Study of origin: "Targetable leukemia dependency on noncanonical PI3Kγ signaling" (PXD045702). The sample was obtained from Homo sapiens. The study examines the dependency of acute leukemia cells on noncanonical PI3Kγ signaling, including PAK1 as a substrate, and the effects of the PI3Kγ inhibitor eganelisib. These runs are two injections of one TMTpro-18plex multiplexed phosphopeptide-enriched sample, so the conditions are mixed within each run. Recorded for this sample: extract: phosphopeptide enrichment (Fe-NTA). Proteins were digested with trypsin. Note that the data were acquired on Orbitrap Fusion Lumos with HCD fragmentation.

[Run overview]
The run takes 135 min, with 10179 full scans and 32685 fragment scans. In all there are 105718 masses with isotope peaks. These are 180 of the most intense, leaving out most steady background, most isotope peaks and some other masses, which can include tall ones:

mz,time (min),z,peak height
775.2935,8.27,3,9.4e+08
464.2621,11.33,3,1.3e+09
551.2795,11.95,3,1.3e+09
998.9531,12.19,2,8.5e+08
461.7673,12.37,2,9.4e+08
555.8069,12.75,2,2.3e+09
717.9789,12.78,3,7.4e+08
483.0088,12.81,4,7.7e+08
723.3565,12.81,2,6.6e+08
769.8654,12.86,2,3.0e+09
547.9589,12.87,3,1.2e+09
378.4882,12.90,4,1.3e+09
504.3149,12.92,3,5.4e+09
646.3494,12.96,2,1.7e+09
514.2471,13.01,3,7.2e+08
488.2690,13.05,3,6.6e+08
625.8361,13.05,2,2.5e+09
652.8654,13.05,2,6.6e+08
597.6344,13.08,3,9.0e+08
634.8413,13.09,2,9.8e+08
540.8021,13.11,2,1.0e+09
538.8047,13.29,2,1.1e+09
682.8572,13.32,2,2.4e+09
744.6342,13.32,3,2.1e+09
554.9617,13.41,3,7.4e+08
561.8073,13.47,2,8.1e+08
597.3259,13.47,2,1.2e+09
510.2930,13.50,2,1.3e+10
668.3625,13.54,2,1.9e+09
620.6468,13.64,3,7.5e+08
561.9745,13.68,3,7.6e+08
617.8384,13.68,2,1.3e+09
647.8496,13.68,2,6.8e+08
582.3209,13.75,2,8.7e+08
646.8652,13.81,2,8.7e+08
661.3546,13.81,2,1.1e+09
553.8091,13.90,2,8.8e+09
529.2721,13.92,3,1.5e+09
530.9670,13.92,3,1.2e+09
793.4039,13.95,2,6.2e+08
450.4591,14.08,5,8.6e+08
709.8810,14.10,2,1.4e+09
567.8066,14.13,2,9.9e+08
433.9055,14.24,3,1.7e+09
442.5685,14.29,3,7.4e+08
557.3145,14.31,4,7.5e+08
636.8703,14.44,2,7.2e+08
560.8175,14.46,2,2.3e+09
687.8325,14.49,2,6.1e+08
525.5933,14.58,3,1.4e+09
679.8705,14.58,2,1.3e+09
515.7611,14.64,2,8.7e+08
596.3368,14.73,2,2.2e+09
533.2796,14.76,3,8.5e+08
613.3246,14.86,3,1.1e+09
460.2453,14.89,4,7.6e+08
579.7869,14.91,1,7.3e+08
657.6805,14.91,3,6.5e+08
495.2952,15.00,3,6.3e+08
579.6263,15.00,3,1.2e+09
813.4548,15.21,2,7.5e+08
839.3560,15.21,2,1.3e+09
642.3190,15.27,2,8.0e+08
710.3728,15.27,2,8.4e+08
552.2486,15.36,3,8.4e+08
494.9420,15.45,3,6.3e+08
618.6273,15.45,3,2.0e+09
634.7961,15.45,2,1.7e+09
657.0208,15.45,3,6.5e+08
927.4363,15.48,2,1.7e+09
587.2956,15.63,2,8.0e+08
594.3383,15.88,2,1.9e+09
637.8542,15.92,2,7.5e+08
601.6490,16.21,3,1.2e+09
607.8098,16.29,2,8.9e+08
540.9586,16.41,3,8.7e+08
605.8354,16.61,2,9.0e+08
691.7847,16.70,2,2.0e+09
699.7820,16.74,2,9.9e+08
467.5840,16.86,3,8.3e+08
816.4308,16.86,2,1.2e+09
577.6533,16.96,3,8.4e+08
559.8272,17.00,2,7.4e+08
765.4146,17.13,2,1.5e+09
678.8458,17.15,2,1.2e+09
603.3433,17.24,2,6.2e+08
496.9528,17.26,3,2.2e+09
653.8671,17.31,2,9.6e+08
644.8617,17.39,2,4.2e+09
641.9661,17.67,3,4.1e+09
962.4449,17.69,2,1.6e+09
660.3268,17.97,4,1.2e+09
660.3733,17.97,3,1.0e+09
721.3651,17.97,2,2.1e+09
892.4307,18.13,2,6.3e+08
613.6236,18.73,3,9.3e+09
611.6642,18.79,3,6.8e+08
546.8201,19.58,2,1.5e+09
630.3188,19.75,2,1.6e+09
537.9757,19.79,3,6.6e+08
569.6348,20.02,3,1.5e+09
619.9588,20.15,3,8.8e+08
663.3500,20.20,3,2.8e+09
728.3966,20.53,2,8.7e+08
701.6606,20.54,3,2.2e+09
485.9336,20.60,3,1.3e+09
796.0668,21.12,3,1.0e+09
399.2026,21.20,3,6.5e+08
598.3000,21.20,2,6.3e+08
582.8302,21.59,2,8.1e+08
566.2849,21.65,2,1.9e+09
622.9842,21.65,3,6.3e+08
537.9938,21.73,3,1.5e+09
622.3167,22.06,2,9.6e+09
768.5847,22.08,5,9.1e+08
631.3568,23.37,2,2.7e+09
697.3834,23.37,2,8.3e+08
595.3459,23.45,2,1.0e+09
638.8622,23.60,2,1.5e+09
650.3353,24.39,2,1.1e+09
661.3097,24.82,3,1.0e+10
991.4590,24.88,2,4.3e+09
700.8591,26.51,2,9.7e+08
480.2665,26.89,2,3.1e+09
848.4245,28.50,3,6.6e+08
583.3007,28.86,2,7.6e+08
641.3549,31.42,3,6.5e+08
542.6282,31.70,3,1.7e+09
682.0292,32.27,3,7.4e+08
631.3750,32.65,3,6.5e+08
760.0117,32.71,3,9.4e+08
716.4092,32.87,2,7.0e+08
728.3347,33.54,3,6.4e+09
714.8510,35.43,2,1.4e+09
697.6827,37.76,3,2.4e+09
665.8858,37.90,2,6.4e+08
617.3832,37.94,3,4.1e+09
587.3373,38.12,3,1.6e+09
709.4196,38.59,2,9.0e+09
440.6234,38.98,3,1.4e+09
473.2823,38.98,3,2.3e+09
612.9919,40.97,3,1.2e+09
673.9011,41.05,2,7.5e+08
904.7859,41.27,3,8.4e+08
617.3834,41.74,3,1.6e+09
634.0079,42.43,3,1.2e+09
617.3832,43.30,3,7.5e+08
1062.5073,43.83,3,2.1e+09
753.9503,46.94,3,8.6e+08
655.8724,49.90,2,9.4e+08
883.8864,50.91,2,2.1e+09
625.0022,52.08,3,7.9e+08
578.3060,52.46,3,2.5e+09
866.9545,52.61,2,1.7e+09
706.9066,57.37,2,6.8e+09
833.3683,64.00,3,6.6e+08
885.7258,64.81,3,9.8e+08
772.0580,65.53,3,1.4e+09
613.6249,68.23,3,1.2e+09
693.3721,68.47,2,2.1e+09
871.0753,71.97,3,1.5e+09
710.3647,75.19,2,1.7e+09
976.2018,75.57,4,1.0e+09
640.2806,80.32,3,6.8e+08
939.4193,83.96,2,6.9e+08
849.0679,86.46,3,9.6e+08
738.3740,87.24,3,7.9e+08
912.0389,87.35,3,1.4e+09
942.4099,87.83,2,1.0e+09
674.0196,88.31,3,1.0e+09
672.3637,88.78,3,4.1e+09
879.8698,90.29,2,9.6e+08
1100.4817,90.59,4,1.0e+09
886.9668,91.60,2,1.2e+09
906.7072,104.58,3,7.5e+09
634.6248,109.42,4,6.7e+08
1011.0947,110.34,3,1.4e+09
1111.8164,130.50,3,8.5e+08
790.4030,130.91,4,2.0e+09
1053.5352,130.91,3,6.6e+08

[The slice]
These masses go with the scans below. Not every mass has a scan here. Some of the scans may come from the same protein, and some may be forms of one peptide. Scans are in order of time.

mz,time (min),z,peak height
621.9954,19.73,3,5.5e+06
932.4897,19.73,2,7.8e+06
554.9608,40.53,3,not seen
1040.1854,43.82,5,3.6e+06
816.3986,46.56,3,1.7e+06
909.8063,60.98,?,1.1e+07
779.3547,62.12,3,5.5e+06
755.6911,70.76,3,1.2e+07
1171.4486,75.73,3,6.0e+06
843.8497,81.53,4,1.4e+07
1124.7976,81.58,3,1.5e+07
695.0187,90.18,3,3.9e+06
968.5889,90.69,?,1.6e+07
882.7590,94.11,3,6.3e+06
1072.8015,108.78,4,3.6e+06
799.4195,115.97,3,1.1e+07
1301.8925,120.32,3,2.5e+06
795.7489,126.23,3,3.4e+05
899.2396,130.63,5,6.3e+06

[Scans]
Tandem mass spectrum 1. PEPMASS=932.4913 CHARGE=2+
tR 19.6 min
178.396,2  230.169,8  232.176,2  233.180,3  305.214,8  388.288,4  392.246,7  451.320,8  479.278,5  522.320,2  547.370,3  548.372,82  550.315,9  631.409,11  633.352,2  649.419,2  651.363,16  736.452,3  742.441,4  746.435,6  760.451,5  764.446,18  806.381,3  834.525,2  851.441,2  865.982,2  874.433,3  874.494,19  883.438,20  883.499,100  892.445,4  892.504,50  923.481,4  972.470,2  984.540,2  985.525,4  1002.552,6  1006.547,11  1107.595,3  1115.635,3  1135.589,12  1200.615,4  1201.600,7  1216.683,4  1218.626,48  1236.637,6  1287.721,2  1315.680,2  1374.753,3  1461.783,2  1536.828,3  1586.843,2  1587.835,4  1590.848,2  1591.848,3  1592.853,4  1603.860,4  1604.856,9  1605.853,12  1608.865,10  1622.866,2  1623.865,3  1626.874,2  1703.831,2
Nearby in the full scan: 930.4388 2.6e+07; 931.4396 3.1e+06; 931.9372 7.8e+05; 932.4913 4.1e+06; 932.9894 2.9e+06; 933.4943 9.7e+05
Hits:
  [+304.2071]-SSATIQNET[+79.9663]PK[+304.2071], probability 0.99
Protein: Protein FAM76B (FAM76B, Q5HYJ3)
Annotation:
883.499 parent-H3PO4²⁺
548.372 y2
892.504 b6
1218.626 b9-H3PO4
874.494 b6-H2O
764.446 b5
651.363 b4
1135.589 b8
1006.547 b7
631.409 y3-H3PO4
550.315 b3
305.214 intact tag
451.320 y1
392.246 b1
1002.552 y6-H3PO4
746.435 b5-H2O
760.451 y4-H3PO4
479.278 b2
1216.683 y8-H3PO4
923.481 parent-H2O²⁺
1115.635 y7-H3PO4
736.452 a5
1107.595 a8
1374.753 y10-H3PO4
522.320 a3
633.352 b4-H2O
1315.680 b10-H3PO4
1287.721 y9-H3PO4
972.470 y5

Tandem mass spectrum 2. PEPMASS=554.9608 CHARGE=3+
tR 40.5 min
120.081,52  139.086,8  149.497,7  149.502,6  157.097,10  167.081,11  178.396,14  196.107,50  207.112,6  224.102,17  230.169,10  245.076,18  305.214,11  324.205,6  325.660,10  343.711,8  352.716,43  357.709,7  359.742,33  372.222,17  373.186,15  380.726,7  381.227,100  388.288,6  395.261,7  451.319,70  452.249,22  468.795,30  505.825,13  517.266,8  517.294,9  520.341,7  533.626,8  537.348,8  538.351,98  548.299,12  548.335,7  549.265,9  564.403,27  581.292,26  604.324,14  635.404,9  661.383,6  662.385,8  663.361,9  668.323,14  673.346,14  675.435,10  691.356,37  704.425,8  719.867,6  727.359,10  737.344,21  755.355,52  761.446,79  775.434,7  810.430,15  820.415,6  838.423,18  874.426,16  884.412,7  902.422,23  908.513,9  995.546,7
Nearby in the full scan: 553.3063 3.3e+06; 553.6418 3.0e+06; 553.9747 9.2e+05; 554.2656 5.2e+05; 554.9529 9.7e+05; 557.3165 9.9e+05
Hits:
  [+304.2071]-M[+15.9949]ESSRWDK[+304.2071], probability 0.90
Protein: Putative uncharacterized protein DIP2C-AS1 (DIP2C-AS1, Q8N8Z3)
Annotation:
451.319 y1
755.355 b4
691.356 b4-CH4SO
581.292 b2
452.249 b1
737.344 b4-H2O
668.323 b3
604.324 b3-CH4SO
305.214 intact tag
727.359 a4
517.294 b2-CH4SO
549.265 b6²⁺
533.626 parent-CH4SO³⁺
548.335 y2-H2O

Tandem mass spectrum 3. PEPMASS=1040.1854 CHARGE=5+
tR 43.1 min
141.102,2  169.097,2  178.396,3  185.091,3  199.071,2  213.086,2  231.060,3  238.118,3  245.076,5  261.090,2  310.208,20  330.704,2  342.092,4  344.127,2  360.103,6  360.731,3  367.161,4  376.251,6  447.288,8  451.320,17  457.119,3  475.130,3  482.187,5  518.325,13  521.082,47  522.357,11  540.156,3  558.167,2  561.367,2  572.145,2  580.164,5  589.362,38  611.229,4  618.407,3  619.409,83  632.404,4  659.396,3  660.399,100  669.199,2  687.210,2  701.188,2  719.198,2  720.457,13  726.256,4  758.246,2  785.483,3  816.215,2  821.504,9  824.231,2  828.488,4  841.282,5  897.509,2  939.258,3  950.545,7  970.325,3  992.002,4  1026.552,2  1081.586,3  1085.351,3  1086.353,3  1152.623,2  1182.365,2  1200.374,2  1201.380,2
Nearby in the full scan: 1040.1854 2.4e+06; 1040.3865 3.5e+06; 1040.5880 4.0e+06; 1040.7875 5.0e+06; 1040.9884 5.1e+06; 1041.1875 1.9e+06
Hits: unknown

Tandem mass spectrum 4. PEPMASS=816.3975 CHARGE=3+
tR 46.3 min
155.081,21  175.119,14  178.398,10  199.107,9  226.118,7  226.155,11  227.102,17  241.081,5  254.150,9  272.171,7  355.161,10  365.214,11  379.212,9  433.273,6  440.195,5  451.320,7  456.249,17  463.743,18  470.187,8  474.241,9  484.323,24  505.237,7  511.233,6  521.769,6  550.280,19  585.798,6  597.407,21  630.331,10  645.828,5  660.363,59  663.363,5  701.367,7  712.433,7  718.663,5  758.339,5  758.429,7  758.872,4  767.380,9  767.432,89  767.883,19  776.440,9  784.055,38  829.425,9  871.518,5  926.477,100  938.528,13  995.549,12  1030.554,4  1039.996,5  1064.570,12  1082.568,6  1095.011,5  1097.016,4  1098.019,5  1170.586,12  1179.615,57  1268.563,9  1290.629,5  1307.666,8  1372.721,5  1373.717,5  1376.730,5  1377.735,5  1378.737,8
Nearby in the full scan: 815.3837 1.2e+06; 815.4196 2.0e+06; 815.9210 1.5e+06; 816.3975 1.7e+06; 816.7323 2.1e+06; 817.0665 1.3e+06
Hits:
  [+304.2071]-QSGT[+79.9663]PPGMGAPGVPGAAGVGGAGGR, probability 0.60
  [+304.2071]-QS[+79.9663]GTPPGMGAPGVPGAAGVGGAGGR, probability 0.30
The doubt is over which residue is modified.
Protein: RAB11-binding protein RELCH (RELCH, Q9P260)
Annotation for the leading candidate:
926.477 y12
660.363 b4-H3PO4
1179.615 y15
463.743 y12²⁺
175.119 y1
1170.586 b10-H3PO4
630.331 y8
1268.563 b10
474.241 y6
254.150 int(PGV)
829.425 y11
226.118 int(GAP)
701.367 y9
511.233 int(PPGMGA)
1082.568 y14
433.273 b1
758.339 b4
645.828 y17-NH3²⁺
440.195 int(PPGMG)

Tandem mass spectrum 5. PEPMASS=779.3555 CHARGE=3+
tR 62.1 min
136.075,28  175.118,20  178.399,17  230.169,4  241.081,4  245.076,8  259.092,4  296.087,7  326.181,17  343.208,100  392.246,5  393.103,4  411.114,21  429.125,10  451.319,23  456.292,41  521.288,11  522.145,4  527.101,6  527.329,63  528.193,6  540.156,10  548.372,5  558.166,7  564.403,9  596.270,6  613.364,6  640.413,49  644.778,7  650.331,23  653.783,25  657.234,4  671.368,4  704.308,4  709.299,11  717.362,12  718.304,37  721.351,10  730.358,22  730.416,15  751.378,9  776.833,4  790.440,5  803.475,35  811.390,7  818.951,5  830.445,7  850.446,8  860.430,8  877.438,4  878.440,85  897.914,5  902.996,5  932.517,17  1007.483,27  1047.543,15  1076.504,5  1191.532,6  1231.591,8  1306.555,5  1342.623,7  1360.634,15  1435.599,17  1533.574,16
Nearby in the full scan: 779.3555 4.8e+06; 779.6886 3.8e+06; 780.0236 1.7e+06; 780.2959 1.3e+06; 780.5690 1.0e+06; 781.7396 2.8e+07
Hits:
  [+304.2071]-SEEEVES[+79.9663]DDEYLALPAR, probability 0.99
Protein: Centrosomal protein of 68 kDa (CEP68, Q76N32)
Annotation:
343.208 y3
878.440 b5
527.329 y5
640.413 y6
456.292 y4
803.475 y7
136.075 Imm-Y
1007.483 b6
650.331 b3
730.358 y13-H3PO4²⁺
175.118 y1
326.181 y3-NH3
1435.599 b10-H3PO4
932.517 y8
1533.574 b10
1360.634 y12-H3PO4
1047.543 y9
521.288 b2
1231.591 y11-H3PO4
860.430 b5-H2O
850.446 a5
245.076 int(DE)
527.101 int(ES[+79.9663]DD)
1191.532 b8-H3PO4
1076.504 b7-H3PO4
1306.555 b9-H3PO4
392.246 b1
259.092 int(EE)
241.081 int(EE-H2O)

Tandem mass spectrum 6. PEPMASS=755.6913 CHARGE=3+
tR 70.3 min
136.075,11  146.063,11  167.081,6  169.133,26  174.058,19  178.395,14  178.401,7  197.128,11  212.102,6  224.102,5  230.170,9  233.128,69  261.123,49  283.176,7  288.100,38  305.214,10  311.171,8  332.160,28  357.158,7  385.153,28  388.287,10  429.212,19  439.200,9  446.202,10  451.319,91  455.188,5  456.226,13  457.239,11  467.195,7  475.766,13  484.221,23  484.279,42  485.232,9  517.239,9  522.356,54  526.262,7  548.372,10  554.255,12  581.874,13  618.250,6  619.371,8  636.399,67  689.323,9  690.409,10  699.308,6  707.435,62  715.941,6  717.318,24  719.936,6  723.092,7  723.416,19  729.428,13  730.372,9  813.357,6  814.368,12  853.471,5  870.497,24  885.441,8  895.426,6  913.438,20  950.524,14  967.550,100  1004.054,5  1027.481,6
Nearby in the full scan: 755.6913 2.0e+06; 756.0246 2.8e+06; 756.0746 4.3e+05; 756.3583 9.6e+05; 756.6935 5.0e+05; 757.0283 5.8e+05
Hits:
  [+42.0106]-MNPVYS[+79.9663]PGSSGVPYANAK[+304.2071], probability 0.70
  [+42.0106]-MNPVYSPGSS[+79.9663]GVPYANAK[+304.2071], probability 0.15
  [+42.0106]-MNPVYSPGS[+79.9663]SGVPYANAK[+304.2071], probability 0.15
The doubt is over which residue is modified.
Protein: Myelin-associated neurite-outgrowth inhibitor (FAM168B, A1KXE4)
Annotation for the leading candidate:
967.550 y6
451.319 y1
233.128 int(PY-CO)
636.399 y3
707.435 y4
522.356 y2
261.123 int(PY)
484.279 y6²⁺
288.100 b2
385.153 b3
332.160 int(PYA)
169.133 int(PV-CO)
870.497 y5
484.221 b4
174.058 b1
950.524 y6-NH3
456.226 a4
475.766 y6-NH3²⁺
197.128 int(PV)
136.075 Imm-Y
146.063 a1
690.409 y4-NH3
446.202 int(PYAN)
305.214 intact tag
485.232 int(PGSSGV)
517.239 int(PYANA)
311.171 int(NPV)
619.371 y3-NH3
467.195 b4-NH3
357.158 a3
813.357 b7-H3PO4
212.102 int(NP)
853.471 y5-NH3

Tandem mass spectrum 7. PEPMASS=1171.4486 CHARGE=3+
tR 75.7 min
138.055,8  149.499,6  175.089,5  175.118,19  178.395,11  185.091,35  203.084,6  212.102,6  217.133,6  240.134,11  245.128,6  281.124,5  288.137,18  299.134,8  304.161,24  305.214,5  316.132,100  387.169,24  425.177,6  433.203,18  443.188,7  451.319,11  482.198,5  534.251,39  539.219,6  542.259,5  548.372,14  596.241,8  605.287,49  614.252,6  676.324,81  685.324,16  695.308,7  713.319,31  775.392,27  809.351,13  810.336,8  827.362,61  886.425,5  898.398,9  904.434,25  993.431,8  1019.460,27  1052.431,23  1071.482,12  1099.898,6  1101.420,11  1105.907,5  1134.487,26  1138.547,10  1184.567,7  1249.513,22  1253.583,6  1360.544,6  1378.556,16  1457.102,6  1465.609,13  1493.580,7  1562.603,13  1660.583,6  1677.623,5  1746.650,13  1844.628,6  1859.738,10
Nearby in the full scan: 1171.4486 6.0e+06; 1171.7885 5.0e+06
Hits:
  [+42.0106]-AAMAPGGSGSGGGVNPFLS[+79.9663]DS[+79.9663]DEDDDEVAATEER, probability 0.70
  [+42.0106]-AAMAPGGS[+79.9663]GSGGGVNPFLSDS[+79.9663]DEDDDEVAATEER, probability 0.15
  [+42.0106]-AAMAPGGSGS[+79.9663]GGGVNPFLSDS[+79.9663]DEDDDEVAATEER, probability 0.15
The doubt is over which residue is modified.
Protein: RAB11-binding protein RELCH (RELCH, Q9P260)
Annotation for the leading candidate:
316.132 b3
676.324 y6
605.287 y5
534.251 y4
185.091 b2
775.392 y7
1019.460 y9
1134.487 y10
904.434 y8
387.169 b4
304.161 y2
1249.513 y11
175.118 y1
433.203 y3
288.137 a3
1378.556 y12
1562.603 y14-H3PO4
1101.420 y19-H3PO4²⁺
299.134 int(PGGS)
1493.580 y13
443.188 int(PGGSGS)
203.084 int(AM)
217.133 int(PF-CO)
1844.628 y16-H3PO4
212.102 int(NP)
245.128 int(PF)
1660.583 y14
1360.544 y12-H2O
175.089 int(AM-CO)
1677.623 y15-H3PO4
886.425 y8-H2O

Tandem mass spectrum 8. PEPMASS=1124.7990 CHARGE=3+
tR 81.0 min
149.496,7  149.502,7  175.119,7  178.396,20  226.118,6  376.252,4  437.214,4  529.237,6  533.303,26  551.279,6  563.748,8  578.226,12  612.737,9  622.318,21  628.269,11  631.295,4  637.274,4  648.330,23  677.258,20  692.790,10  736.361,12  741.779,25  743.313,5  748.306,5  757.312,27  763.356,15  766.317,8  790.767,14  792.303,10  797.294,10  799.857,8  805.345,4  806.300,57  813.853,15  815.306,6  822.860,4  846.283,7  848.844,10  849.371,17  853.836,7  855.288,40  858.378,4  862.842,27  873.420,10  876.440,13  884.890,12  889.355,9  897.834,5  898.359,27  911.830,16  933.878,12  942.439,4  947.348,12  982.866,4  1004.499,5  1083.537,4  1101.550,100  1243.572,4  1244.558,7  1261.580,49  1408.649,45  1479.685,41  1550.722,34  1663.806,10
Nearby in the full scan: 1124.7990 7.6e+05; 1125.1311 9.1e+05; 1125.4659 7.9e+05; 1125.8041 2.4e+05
Hits:
  [+304.2071]-AMDNHS[+79.9663]DS[+79.9663]EEELAAFC[+57.0215]PQLDDSTVAR, probability 0.99
Protein: Reticulophagy regulator 3 (RETREG3, Q86VR2)
Annotation:
1101.550 y10
806.300 b11-H3PO4²⁺
1261.580 y11
1408.649 y12
1479.685 y13
855.288 b11²⁺
1550.722 y14
898.359 b13-H3PO4²⁺
862.842 b12-H3PO4²⁺
533.303 y5
741.779 b10-H3PO4²⁺
648.330 y6
622.318 b3
677.258 b9-H3PO4²⁺
911.830 b12²⁺
763.356 y7
790.767 b10²⁺
876.440 y8
736.361 b4
947.348 b13²⁺
933.878 b14-H3PO4²⁺
578.226 b7²⁺
1663.806 y15
873.420 b5
612.737 b8-H3PO4²⁺
1244.558 y11-NH3
846.283 b11-H2O²⁺
175.119 y1
551.279 y10²⁺
529.237 b7-H3PO4²⁺
226.118 int(PQ)
1004.499 y9
942.439 b6-H3PO4
1083.537 y10-H2O
982.866 b14²⁺
376.252 b1
437.214 b5²⁺
631.295 y11²⁺
1243.572 y11-H2O

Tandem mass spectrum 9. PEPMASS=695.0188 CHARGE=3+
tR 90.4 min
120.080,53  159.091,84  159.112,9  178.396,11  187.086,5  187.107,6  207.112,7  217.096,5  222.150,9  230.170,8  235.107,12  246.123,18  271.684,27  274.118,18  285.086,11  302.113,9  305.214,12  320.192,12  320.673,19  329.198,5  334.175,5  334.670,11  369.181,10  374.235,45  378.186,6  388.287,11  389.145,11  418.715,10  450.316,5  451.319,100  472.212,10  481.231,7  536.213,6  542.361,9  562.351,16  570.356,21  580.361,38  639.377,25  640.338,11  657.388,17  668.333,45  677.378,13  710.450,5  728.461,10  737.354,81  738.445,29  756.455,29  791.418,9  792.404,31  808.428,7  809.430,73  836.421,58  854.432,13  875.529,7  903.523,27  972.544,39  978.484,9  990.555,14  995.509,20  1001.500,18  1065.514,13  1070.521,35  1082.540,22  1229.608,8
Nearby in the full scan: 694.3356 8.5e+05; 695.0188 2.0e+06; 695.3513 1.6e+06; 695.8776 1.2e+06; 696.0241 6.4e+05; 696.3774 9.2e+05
Hits:
  [+304.2071]-S[+79.9663]PVSVFSWDNEK[+304.2071], probability 0.99
Protein: Aurora kinase A- and ninein-interacting protein (AUNIP, Q9H7T9)
Annotation:
451.319 y1
159.091 Imm-W
737.354 b4-H2O
809.430 y4
836.421 b5-H2O
120.080 Imm-F
668.333 b3
580.361 y2
1070.521 b7-H2O
792.404 y4-NH3
756.455 b5-H3PO4
903.523 b6-H3PO4
1082.540 y6
570.356 b3-H3PO4
995.509 y5
1001.500 b6
246.123 int(SW-CO)
274.118 int(SW)
657.388 b4-H3PO4
562.351 y2-H2O
990.555 b7-H3PO4
677.378 y3-NH3
854.432 b5
1065.514 y6-NH3
235.107 int(FS)
305.214 intact tag
640.338 a3
389.145 int(SWD)
472.212 b1
302.113 int(WD)
159.112 int(VS-CO)
978.484 y5-NH3
791.418 y4-H2O
1229.608 y7
207.112 int(FS-CO)
536.213 int(FSWD)
187.107 int(VS)
334.175 int(SVF)
217.096 int(FS-H2O)

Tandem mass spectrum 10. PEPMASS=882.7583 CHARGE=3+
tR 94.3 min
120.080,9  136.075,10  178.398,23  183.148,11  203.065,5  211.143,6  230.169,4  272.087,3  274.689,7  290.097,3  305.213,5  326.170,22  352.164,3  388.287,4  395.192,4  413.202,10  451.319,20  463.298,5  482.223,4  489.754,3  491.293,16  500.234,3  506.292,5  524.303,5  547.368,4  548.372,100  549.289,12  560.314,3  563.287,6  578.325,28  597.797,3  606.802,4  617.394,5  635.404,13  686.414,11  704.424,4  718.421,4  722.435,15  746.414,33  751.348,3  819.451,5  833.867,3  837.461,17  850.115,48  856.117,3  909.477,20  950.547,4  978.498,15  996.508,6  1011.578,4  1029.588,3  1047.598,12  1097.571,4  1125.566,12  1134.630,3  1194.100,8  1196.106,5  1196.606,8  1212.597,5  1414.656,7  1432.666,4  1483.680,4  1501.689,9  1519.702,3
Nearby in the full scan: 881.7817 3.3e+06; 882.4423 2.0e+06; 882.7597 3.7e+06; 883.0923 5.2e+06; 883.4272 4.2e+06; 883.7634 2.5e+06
Hits:
  [+304.2071]-WSPAYS[+79.9663]FSSDSPLDSSPK[+304.2071], probability 0.80
  [+304.2071]-WSPAYSFS[+79.9663]SDSPLDSSPK[+304.2071], probability 0.15
The doubt is over which residue is modified.
Protein: Diacylglycerol lipase-beta (DAGLB, Q8NCG7)
Annotation for the leading candidate:
548.372 y2
746.414 b4
578.325 b2
326.170 int(PLD)
451.319 y1
909.477 b5
837.461 y5
491.293 b1
978.498 b6-H3PO4
722.435 y4
635.404 y3
1125.566 b7-H3PO4
1047.598 y7
183.148 int(PL-CO)
136.075 Imm-Y
413.202 int(DSPL)
1501.689 b11-H3PO4
120.080 Imm-F
274.689 y2²⁺
1414.656 b10-H3PO4
211.143 int(PL)
305.213 intact tag
463.298 a1
203.065 int(SD)
819.451 y5-H2O
524.303 y7²⁺
617.394 y3-H2O
1212.597 b8-H3PO4
718.421 a4
704.424 y4-H2O
950.547 y6
272.087 int(SSD-H2O)
290.097 int(SSD)
1029.588 y7-H2O
1134.630 y8
560.314 b2-H2O
500.234 int(PLDSS)

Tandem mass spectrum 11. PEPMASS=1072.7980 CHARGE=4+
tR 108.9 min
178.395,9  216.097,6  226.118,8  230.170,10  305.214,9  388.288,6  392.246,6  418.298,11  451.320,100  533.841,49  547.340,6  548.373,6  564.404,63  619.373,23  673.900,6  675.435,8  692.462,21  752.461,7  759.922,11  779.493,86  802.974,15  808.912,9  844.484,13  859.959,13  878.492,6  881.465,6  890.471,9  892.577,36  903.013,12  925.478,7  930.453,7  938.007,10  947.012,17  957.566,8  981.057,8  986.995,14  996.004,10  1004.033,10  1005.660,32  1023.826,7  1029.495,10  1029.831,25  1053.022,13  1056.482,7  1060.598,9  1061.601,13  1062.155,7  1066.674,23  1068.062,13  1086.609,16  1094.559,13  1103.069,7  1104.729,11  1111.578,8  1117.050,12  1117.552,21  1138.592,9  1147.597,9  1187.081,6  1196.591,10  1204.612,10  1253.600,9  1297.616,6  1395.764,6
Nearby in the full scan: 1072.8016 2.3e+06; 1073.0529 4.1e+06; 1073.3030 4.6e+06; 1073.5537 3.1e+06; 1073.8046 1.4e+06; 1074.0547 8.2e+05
Hits:
  [+304.2071]-LESK[+304.2071]PS[+79.9663]NGDSSSINQSADSGGTDNFVLISQLK[+304.2071], probability 0.98
Protein: Protein FAM76B (FAM76B, Q5HYJ3)
Annotation:
451.320 y1
779.493 y4
564.404 y2
533.841 b4²⁺
892.577 y5
1005.660 y6
1066.674 b4
692.462 y3
1117.552 b15²⁺ isotope
947.012 b13-H3PO4²⁺
986.995 b13-H2O²⁺
1053.022 b14²⁺
1068.062 b15-H3PO4²⁺
1117.050 b15²⁺
1104.729 y7
418.298 b1
759.922 b9-H3PO4²⁺
1004.033 b14-H3PO4²⁺
1204.612 b18-H3PO4²⁺
996.004 b13²⁺
1253.600 b18²⁺
808.912 b9²⁺
890.471 b12-H3PO4²⁺
305.214 intact tag
675.435 y3-NH3
1111.578 b16-H3PO4²⁺
930.453 b12-H2O²⁺
673.900 b7-H3PO4²⁺
547.340 b2
216.097 int(QS)
1187.081 b17-H2O²⁺

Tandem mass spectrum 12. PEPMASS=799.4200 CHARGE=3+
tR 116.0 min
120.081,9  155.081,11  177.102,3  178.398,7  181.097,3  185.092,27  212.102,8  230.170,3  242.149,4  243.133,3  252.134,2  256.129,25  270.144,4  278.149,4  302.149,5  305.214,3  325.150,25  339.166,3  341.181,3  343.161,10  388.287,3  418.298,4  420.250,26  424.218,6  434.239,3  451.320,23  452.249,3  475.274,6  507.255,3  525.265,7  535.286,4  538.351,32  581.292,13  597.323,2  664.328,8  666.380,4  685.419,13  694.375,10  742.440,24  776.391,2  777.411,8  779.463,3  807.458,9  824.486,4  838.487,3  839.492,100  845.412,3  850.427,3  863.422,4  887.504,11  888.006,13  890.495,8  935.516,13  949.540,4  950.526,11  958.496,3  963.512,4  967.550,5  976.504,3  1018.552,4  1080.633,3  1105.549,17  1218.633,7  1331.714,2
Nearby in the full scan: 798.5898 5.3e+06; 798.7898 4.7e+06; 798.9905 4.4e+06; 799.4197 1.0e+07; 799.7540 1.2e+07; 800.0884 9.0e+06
Hits:
  [+42.0106]-AAASVT[+79.9663]PPGSLELLQPGFSK[+304.2071], probability 0.90
  [+42.0106]-AAAS[+79.9663]VTPPGSLELLQPGFSK[+304.2071], probability 0.05
The doubt is over which residue is modified.
Protein: TNF receptor-associated factor 2 (TRAF2, Q12933)
Annotation for the leading candidate:
839.492 y5
538.351 y2
185.092 b2
420.250 y5²⁺
325.150 b4-H2O
256.129 b3
742.440 y4
451.320 y1
1105.549 b12-H3PO4
888.006 y14²⁺ isotope
581.292 int(PPGSLE)
685.419 y3
887.504 y14²⁺
155.081 int(PG)
950.526 y6-NH3
343.161 b4
120.081 Imm-F
1218.633 b13-H3PO4
525.265 b6-H3PO4
424.218 b5-H2O
475.274 y6-H2O²⁺
967.550 y6
302.149 int(PGF)
863.422 b10-H3PO4
949.540 y6-H2O
242.149 int(LQ)
976.504 b11-H3PO4
305.214 intact tag
339.166 int(PPGS)
452.249 int(PPGSL)
1080.633 y7
243.133 int(LE)
776.391 b9-H3PO4
252.134 int(PPG)
597.323 int(PGSLEL)
1331.714 b14-H3PO4

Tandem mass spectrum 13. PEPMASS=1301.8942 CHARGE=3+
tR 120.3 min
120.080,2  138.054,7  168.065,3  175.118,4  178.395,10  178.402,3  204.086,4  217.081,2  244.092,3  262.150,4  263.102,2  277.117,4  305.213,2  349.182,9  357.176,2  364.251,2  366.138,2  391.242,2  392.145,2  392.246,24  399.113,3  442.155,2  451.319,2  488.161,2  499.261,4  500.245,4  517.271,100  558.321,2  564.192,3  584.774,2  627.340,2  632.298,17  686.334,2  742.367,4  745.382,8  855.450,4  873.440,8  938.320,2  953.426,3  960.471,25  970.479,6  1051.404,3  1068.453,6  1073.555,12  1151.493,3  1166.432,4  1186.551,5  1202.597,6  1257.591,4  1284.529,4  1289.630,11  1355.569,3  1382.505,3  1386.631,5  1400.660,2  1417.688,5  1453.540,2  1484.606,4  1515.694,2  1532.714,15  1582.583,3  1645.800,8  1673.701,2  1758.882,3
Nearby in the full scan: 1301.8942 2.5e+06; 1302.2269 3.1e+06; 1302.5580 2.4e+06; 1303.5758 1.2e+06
Hits:
  [+304.2071]-SPS[+79.9663]S[+79.9663]DLDTDAEGDDFELLDQSELSQLDPASSR, probability 0.98
Protein: Reticulophagy regulator 3 (RETREG3, Q86VR2)
Annotation:
517.271 y5
960.471 y9
392.246 b1
632.298 y6
1532.714 y14
1073.555 y10
1289.630 y12
349.182 y3
873.440 y8
745.382 y7
1645.800 y15
1068.453 b7-H3PO4
1202.597 y11
1417.688 y13
262.150 y2
1166.432 b7
175.118 y1
1484.606 b11-H3PO4
1284.529 b9-H3PO4
277.117 int(FE)
500.245 y5-NH3
499.261 y5-H2O
1355.569 b10-H3PO4
953.426 b6-H3PO4
1051.404 b6
1758.882 y16
1382.505 b9
1582.583 b11
244.092 int(DQ)
120.080 Imm-F
1400.660 y13-NH3
392.145 int(DFE)
938.320 b5
217.081 int(DT)
263.102 int(DF)
1453.540 b10
1515.694 y14-NH3
357.176 int(LDQ)
558.321 b3-H3PO4
305.213 intact tag
364.251 a1

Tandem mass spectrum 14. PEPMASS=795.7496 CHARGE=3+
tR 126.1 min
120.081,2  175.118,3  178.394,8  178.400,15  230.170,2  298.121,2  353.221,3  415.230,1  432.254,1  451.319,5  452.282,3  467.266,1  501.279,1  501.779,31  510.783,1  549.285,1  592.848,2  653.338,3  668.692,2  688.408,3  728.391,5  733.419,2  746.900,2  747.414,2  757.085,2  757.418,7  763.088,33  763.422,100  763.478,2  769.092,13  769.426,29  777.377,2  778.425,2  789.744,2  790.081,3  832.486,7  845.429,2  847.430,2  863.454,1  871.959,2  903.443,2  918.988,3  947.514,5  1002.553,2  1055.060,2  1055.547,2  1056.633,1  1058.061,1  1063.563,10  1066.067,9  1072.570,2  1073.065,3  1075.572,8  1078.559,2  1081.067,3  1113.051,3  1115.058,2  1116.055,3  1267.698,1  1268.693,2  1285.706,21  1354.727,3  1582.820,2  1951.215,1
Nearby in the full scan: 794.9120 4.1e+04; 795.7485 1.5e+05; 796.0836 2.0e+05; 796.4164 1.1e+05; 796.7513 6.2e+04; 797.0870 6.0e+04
Hits:
  [+304.2071]-FPRPMS[+79.9663]PLQDVSTIIGSR, probability 0.99
Protein: RAB11-binding protein RELCH (RELCH, Q9P260)
Annotation:
763.088 parent-H3PO4³⁺
501.779 b6-H3PO4²⁺
1285.706 y12
1075.572 y10
832.486 y8
728.391 b10-H3PO4²⁺
947.514 y9
688.408 b3-NH3
353.221 b3²⁺
175.118 y1
790.081 parent-H2O³⁺ isotope
452.282 b1
1354.727 y13-H3PO4
733.419 y7
1002.553 b6-H3PO4
777.377 b10²⁺
871.959 b13-H3PO4²⁺
1582.820 y15-H3PO4
789.744 parent-H2O³⁺
120.081 Imm-F
1268.693 y12-NH3
467.266 b5²⁺
415.230 y4-NH3
1267.698 y12-H2O
432.254 y4

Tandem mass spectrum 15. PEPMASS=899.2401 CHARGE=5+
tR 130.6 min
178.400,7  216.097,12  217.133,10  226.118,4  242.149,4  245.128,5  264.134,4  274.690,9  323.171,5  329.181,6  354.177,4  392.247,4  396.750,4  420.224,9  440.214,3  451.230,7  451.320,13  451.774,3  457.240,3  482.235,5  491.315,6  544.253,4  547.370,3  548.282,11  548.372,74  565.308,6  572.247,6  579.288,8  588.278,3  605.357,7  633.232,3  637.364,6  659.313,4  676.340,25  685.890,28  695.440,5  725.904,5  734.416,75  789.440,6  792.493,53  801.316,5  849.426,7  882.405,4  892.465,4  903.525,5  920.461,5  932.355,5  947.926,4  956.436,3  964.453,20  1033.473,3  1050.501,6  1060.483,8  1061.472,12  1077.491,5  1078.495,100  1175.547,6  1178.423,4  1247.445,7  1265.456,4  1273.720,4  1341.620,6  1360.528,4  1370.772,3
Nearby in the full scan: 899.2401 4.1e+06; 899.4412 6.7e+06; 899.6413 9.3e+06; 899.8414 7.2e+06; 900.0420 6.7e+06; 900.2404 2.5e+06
Hits:
  [+304.2071]-SVNEDDNPPS[+79.9663]PIGGDMMDSLISQLQPPPQQQPFPK[+304.2071], probability 0.85
  something else, probability 0.15
Protein: Mediator of RNA polymerase II transcription subunit 14 (MED14, O60244)
Annotation:
1078.495 b7
734.416 y10²⁺
548.372 y2
792.493 y4
685.890 y9²⁺
676.340 int(PPPQQQ)
964.453 b6
451.320 y1
1061.472 b7-NH3
216.097 int(SQ)
548.282 int(PPPQQ)
217.133 int(PF-CO)
274.690 y2²⁺
420.224 int(QPPP)
579.288 int(PPQQQ)
1060.483 b7-H2O
849.426 b5
451.230 int(PPQQ)
605.357 b3
491.315 b2
329.181 int(ISQ)
1175.547 b8
1050.501 a7
637.364 y8²⁺
572.247 int(PPS[+79.9663]PI)
1341.620 b10-H3PO4
482.235 int(PQQQ)
903.525 y5-NH3
725.904 y10-NH3²⁺
695.440 y3
245.128 int(PF)
323.171 int(QPP)
396.750 y4²⁺
226.118 int(QP)
1273.720 y8
392.247 b1
354.177 int(PQQ)
242.149 int(QL)
440.214 int(PIGGD)
1370.772 y9
457.240 int(SQLQ)

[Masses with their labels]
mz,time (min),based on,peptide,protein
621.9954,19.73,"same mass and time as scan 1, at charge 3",[+304.2071]-SSATIQNET[+79.9663]PK[+304.2071],FAM76B
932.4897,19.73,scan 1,[+304.2071]-SSATIQNET[+79.9663]PK[+304.2071],FAM76B
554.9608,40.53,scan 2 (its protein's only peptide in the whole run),[+304.2071]-M[+15.9949]ESSRWDK[+304.2071],DIP2C-AS1 (rests on one peptide)
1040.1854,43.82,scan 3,unknown,-
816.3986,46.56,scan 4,[+304.2071]-QSGT[+79.9663]PPGMGAPGVPGAAGVGGAGGR (site uncertain),RELCH
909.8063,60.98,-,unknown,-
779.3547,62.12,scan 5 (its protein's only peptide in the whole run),[+304.2071]-SEEEVES[+79.9663]DDEYLALPAR,CEP68 (rests on one peptide)
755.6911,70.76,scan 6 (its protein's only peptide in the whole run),[+42.0106]-MNPVYS[+79.9663]PGSSGVPYANAK[+304.2071] (site uncertain),FAM168B (rests on one peptide)
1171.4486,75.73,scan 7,[+42.0106]-AAMAPGGSGSGGGVNPFLS[+79.9663]DS[+79.9663]DEDDDEVAATEER (site uncertain),RELCH
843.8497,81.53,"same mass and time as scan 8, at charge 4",[+304.2071]-AMDNHS[+79.9663]DS[+79.9663]EEELAAFC[+57.0215]PQLDDSTVAR,RETREG3
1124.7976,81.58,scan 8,[+304.2071]-AMDNHS[+79.9663]DS[+79.9663]EEELAAFC[+57.0215]PQLDDSTVAR,RETREG3
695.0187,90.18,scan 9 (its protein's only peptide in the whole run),[+304.2071]-S[+79.9663]PVSVFSWDNEK[+304.2071],AUNIP (rests on one peptide)
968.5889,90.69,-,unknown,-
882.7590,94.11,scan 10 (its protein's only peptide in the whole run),[+304.2071]-WSPAYS[+79.9663]FSSDSPLDSSPK[+304.2071] (site uncertain),DAGLB (rests on one peptide)
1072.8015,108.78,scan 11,[+304.2071]-LESK[+304.2071]PS[+79.9663]NGDSSSINQSADSGGTDNFVLISQLK[+304.2071],FAM76B
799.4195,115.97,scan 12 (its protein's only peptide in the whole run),[+42.0106]-AAASVT[+79.9663]PPGSLELLQPGFSK[+304.2071] (site uncertain),TRAF2 (rests on one peptide)
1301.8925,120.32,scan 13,[+304.2071]-SPS[+79.9663]S[+79.9663]DLDTDAEGDDFELLDQSELSQLDPASSR,RETREG3
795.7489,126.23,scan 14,[+304.2071]-FPRPMS[+79.9663]PLQDVSTIIGSR,RELCH
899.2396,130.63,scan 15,[+304.2071]-SVNEDDNPPS[+79.9663]PIGGDMMDSLISQLQPPPQQQPFPK[+304.2071],MED14

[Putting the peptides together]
- Scans 1 and 11: 2 peptides of Protein FAM76B (FAM76B, Q5HYJ3). These scans cover residues 207-217 and 222-253 of its 339 residues.
- Scans 4, 7 and 14: 3 peptides of RAB11-binding protein RELCH (RELCH, Q9P260). These scans cover residues 2-35, 140-164 and 787-804 of its 1216 residues.
- Scans 8 and 13: 2 peptides of Reticulophagy regulator 3 (RETREG3, Q86VR2). These scans cover residues 253-278 and 433-464 of its 466 residues.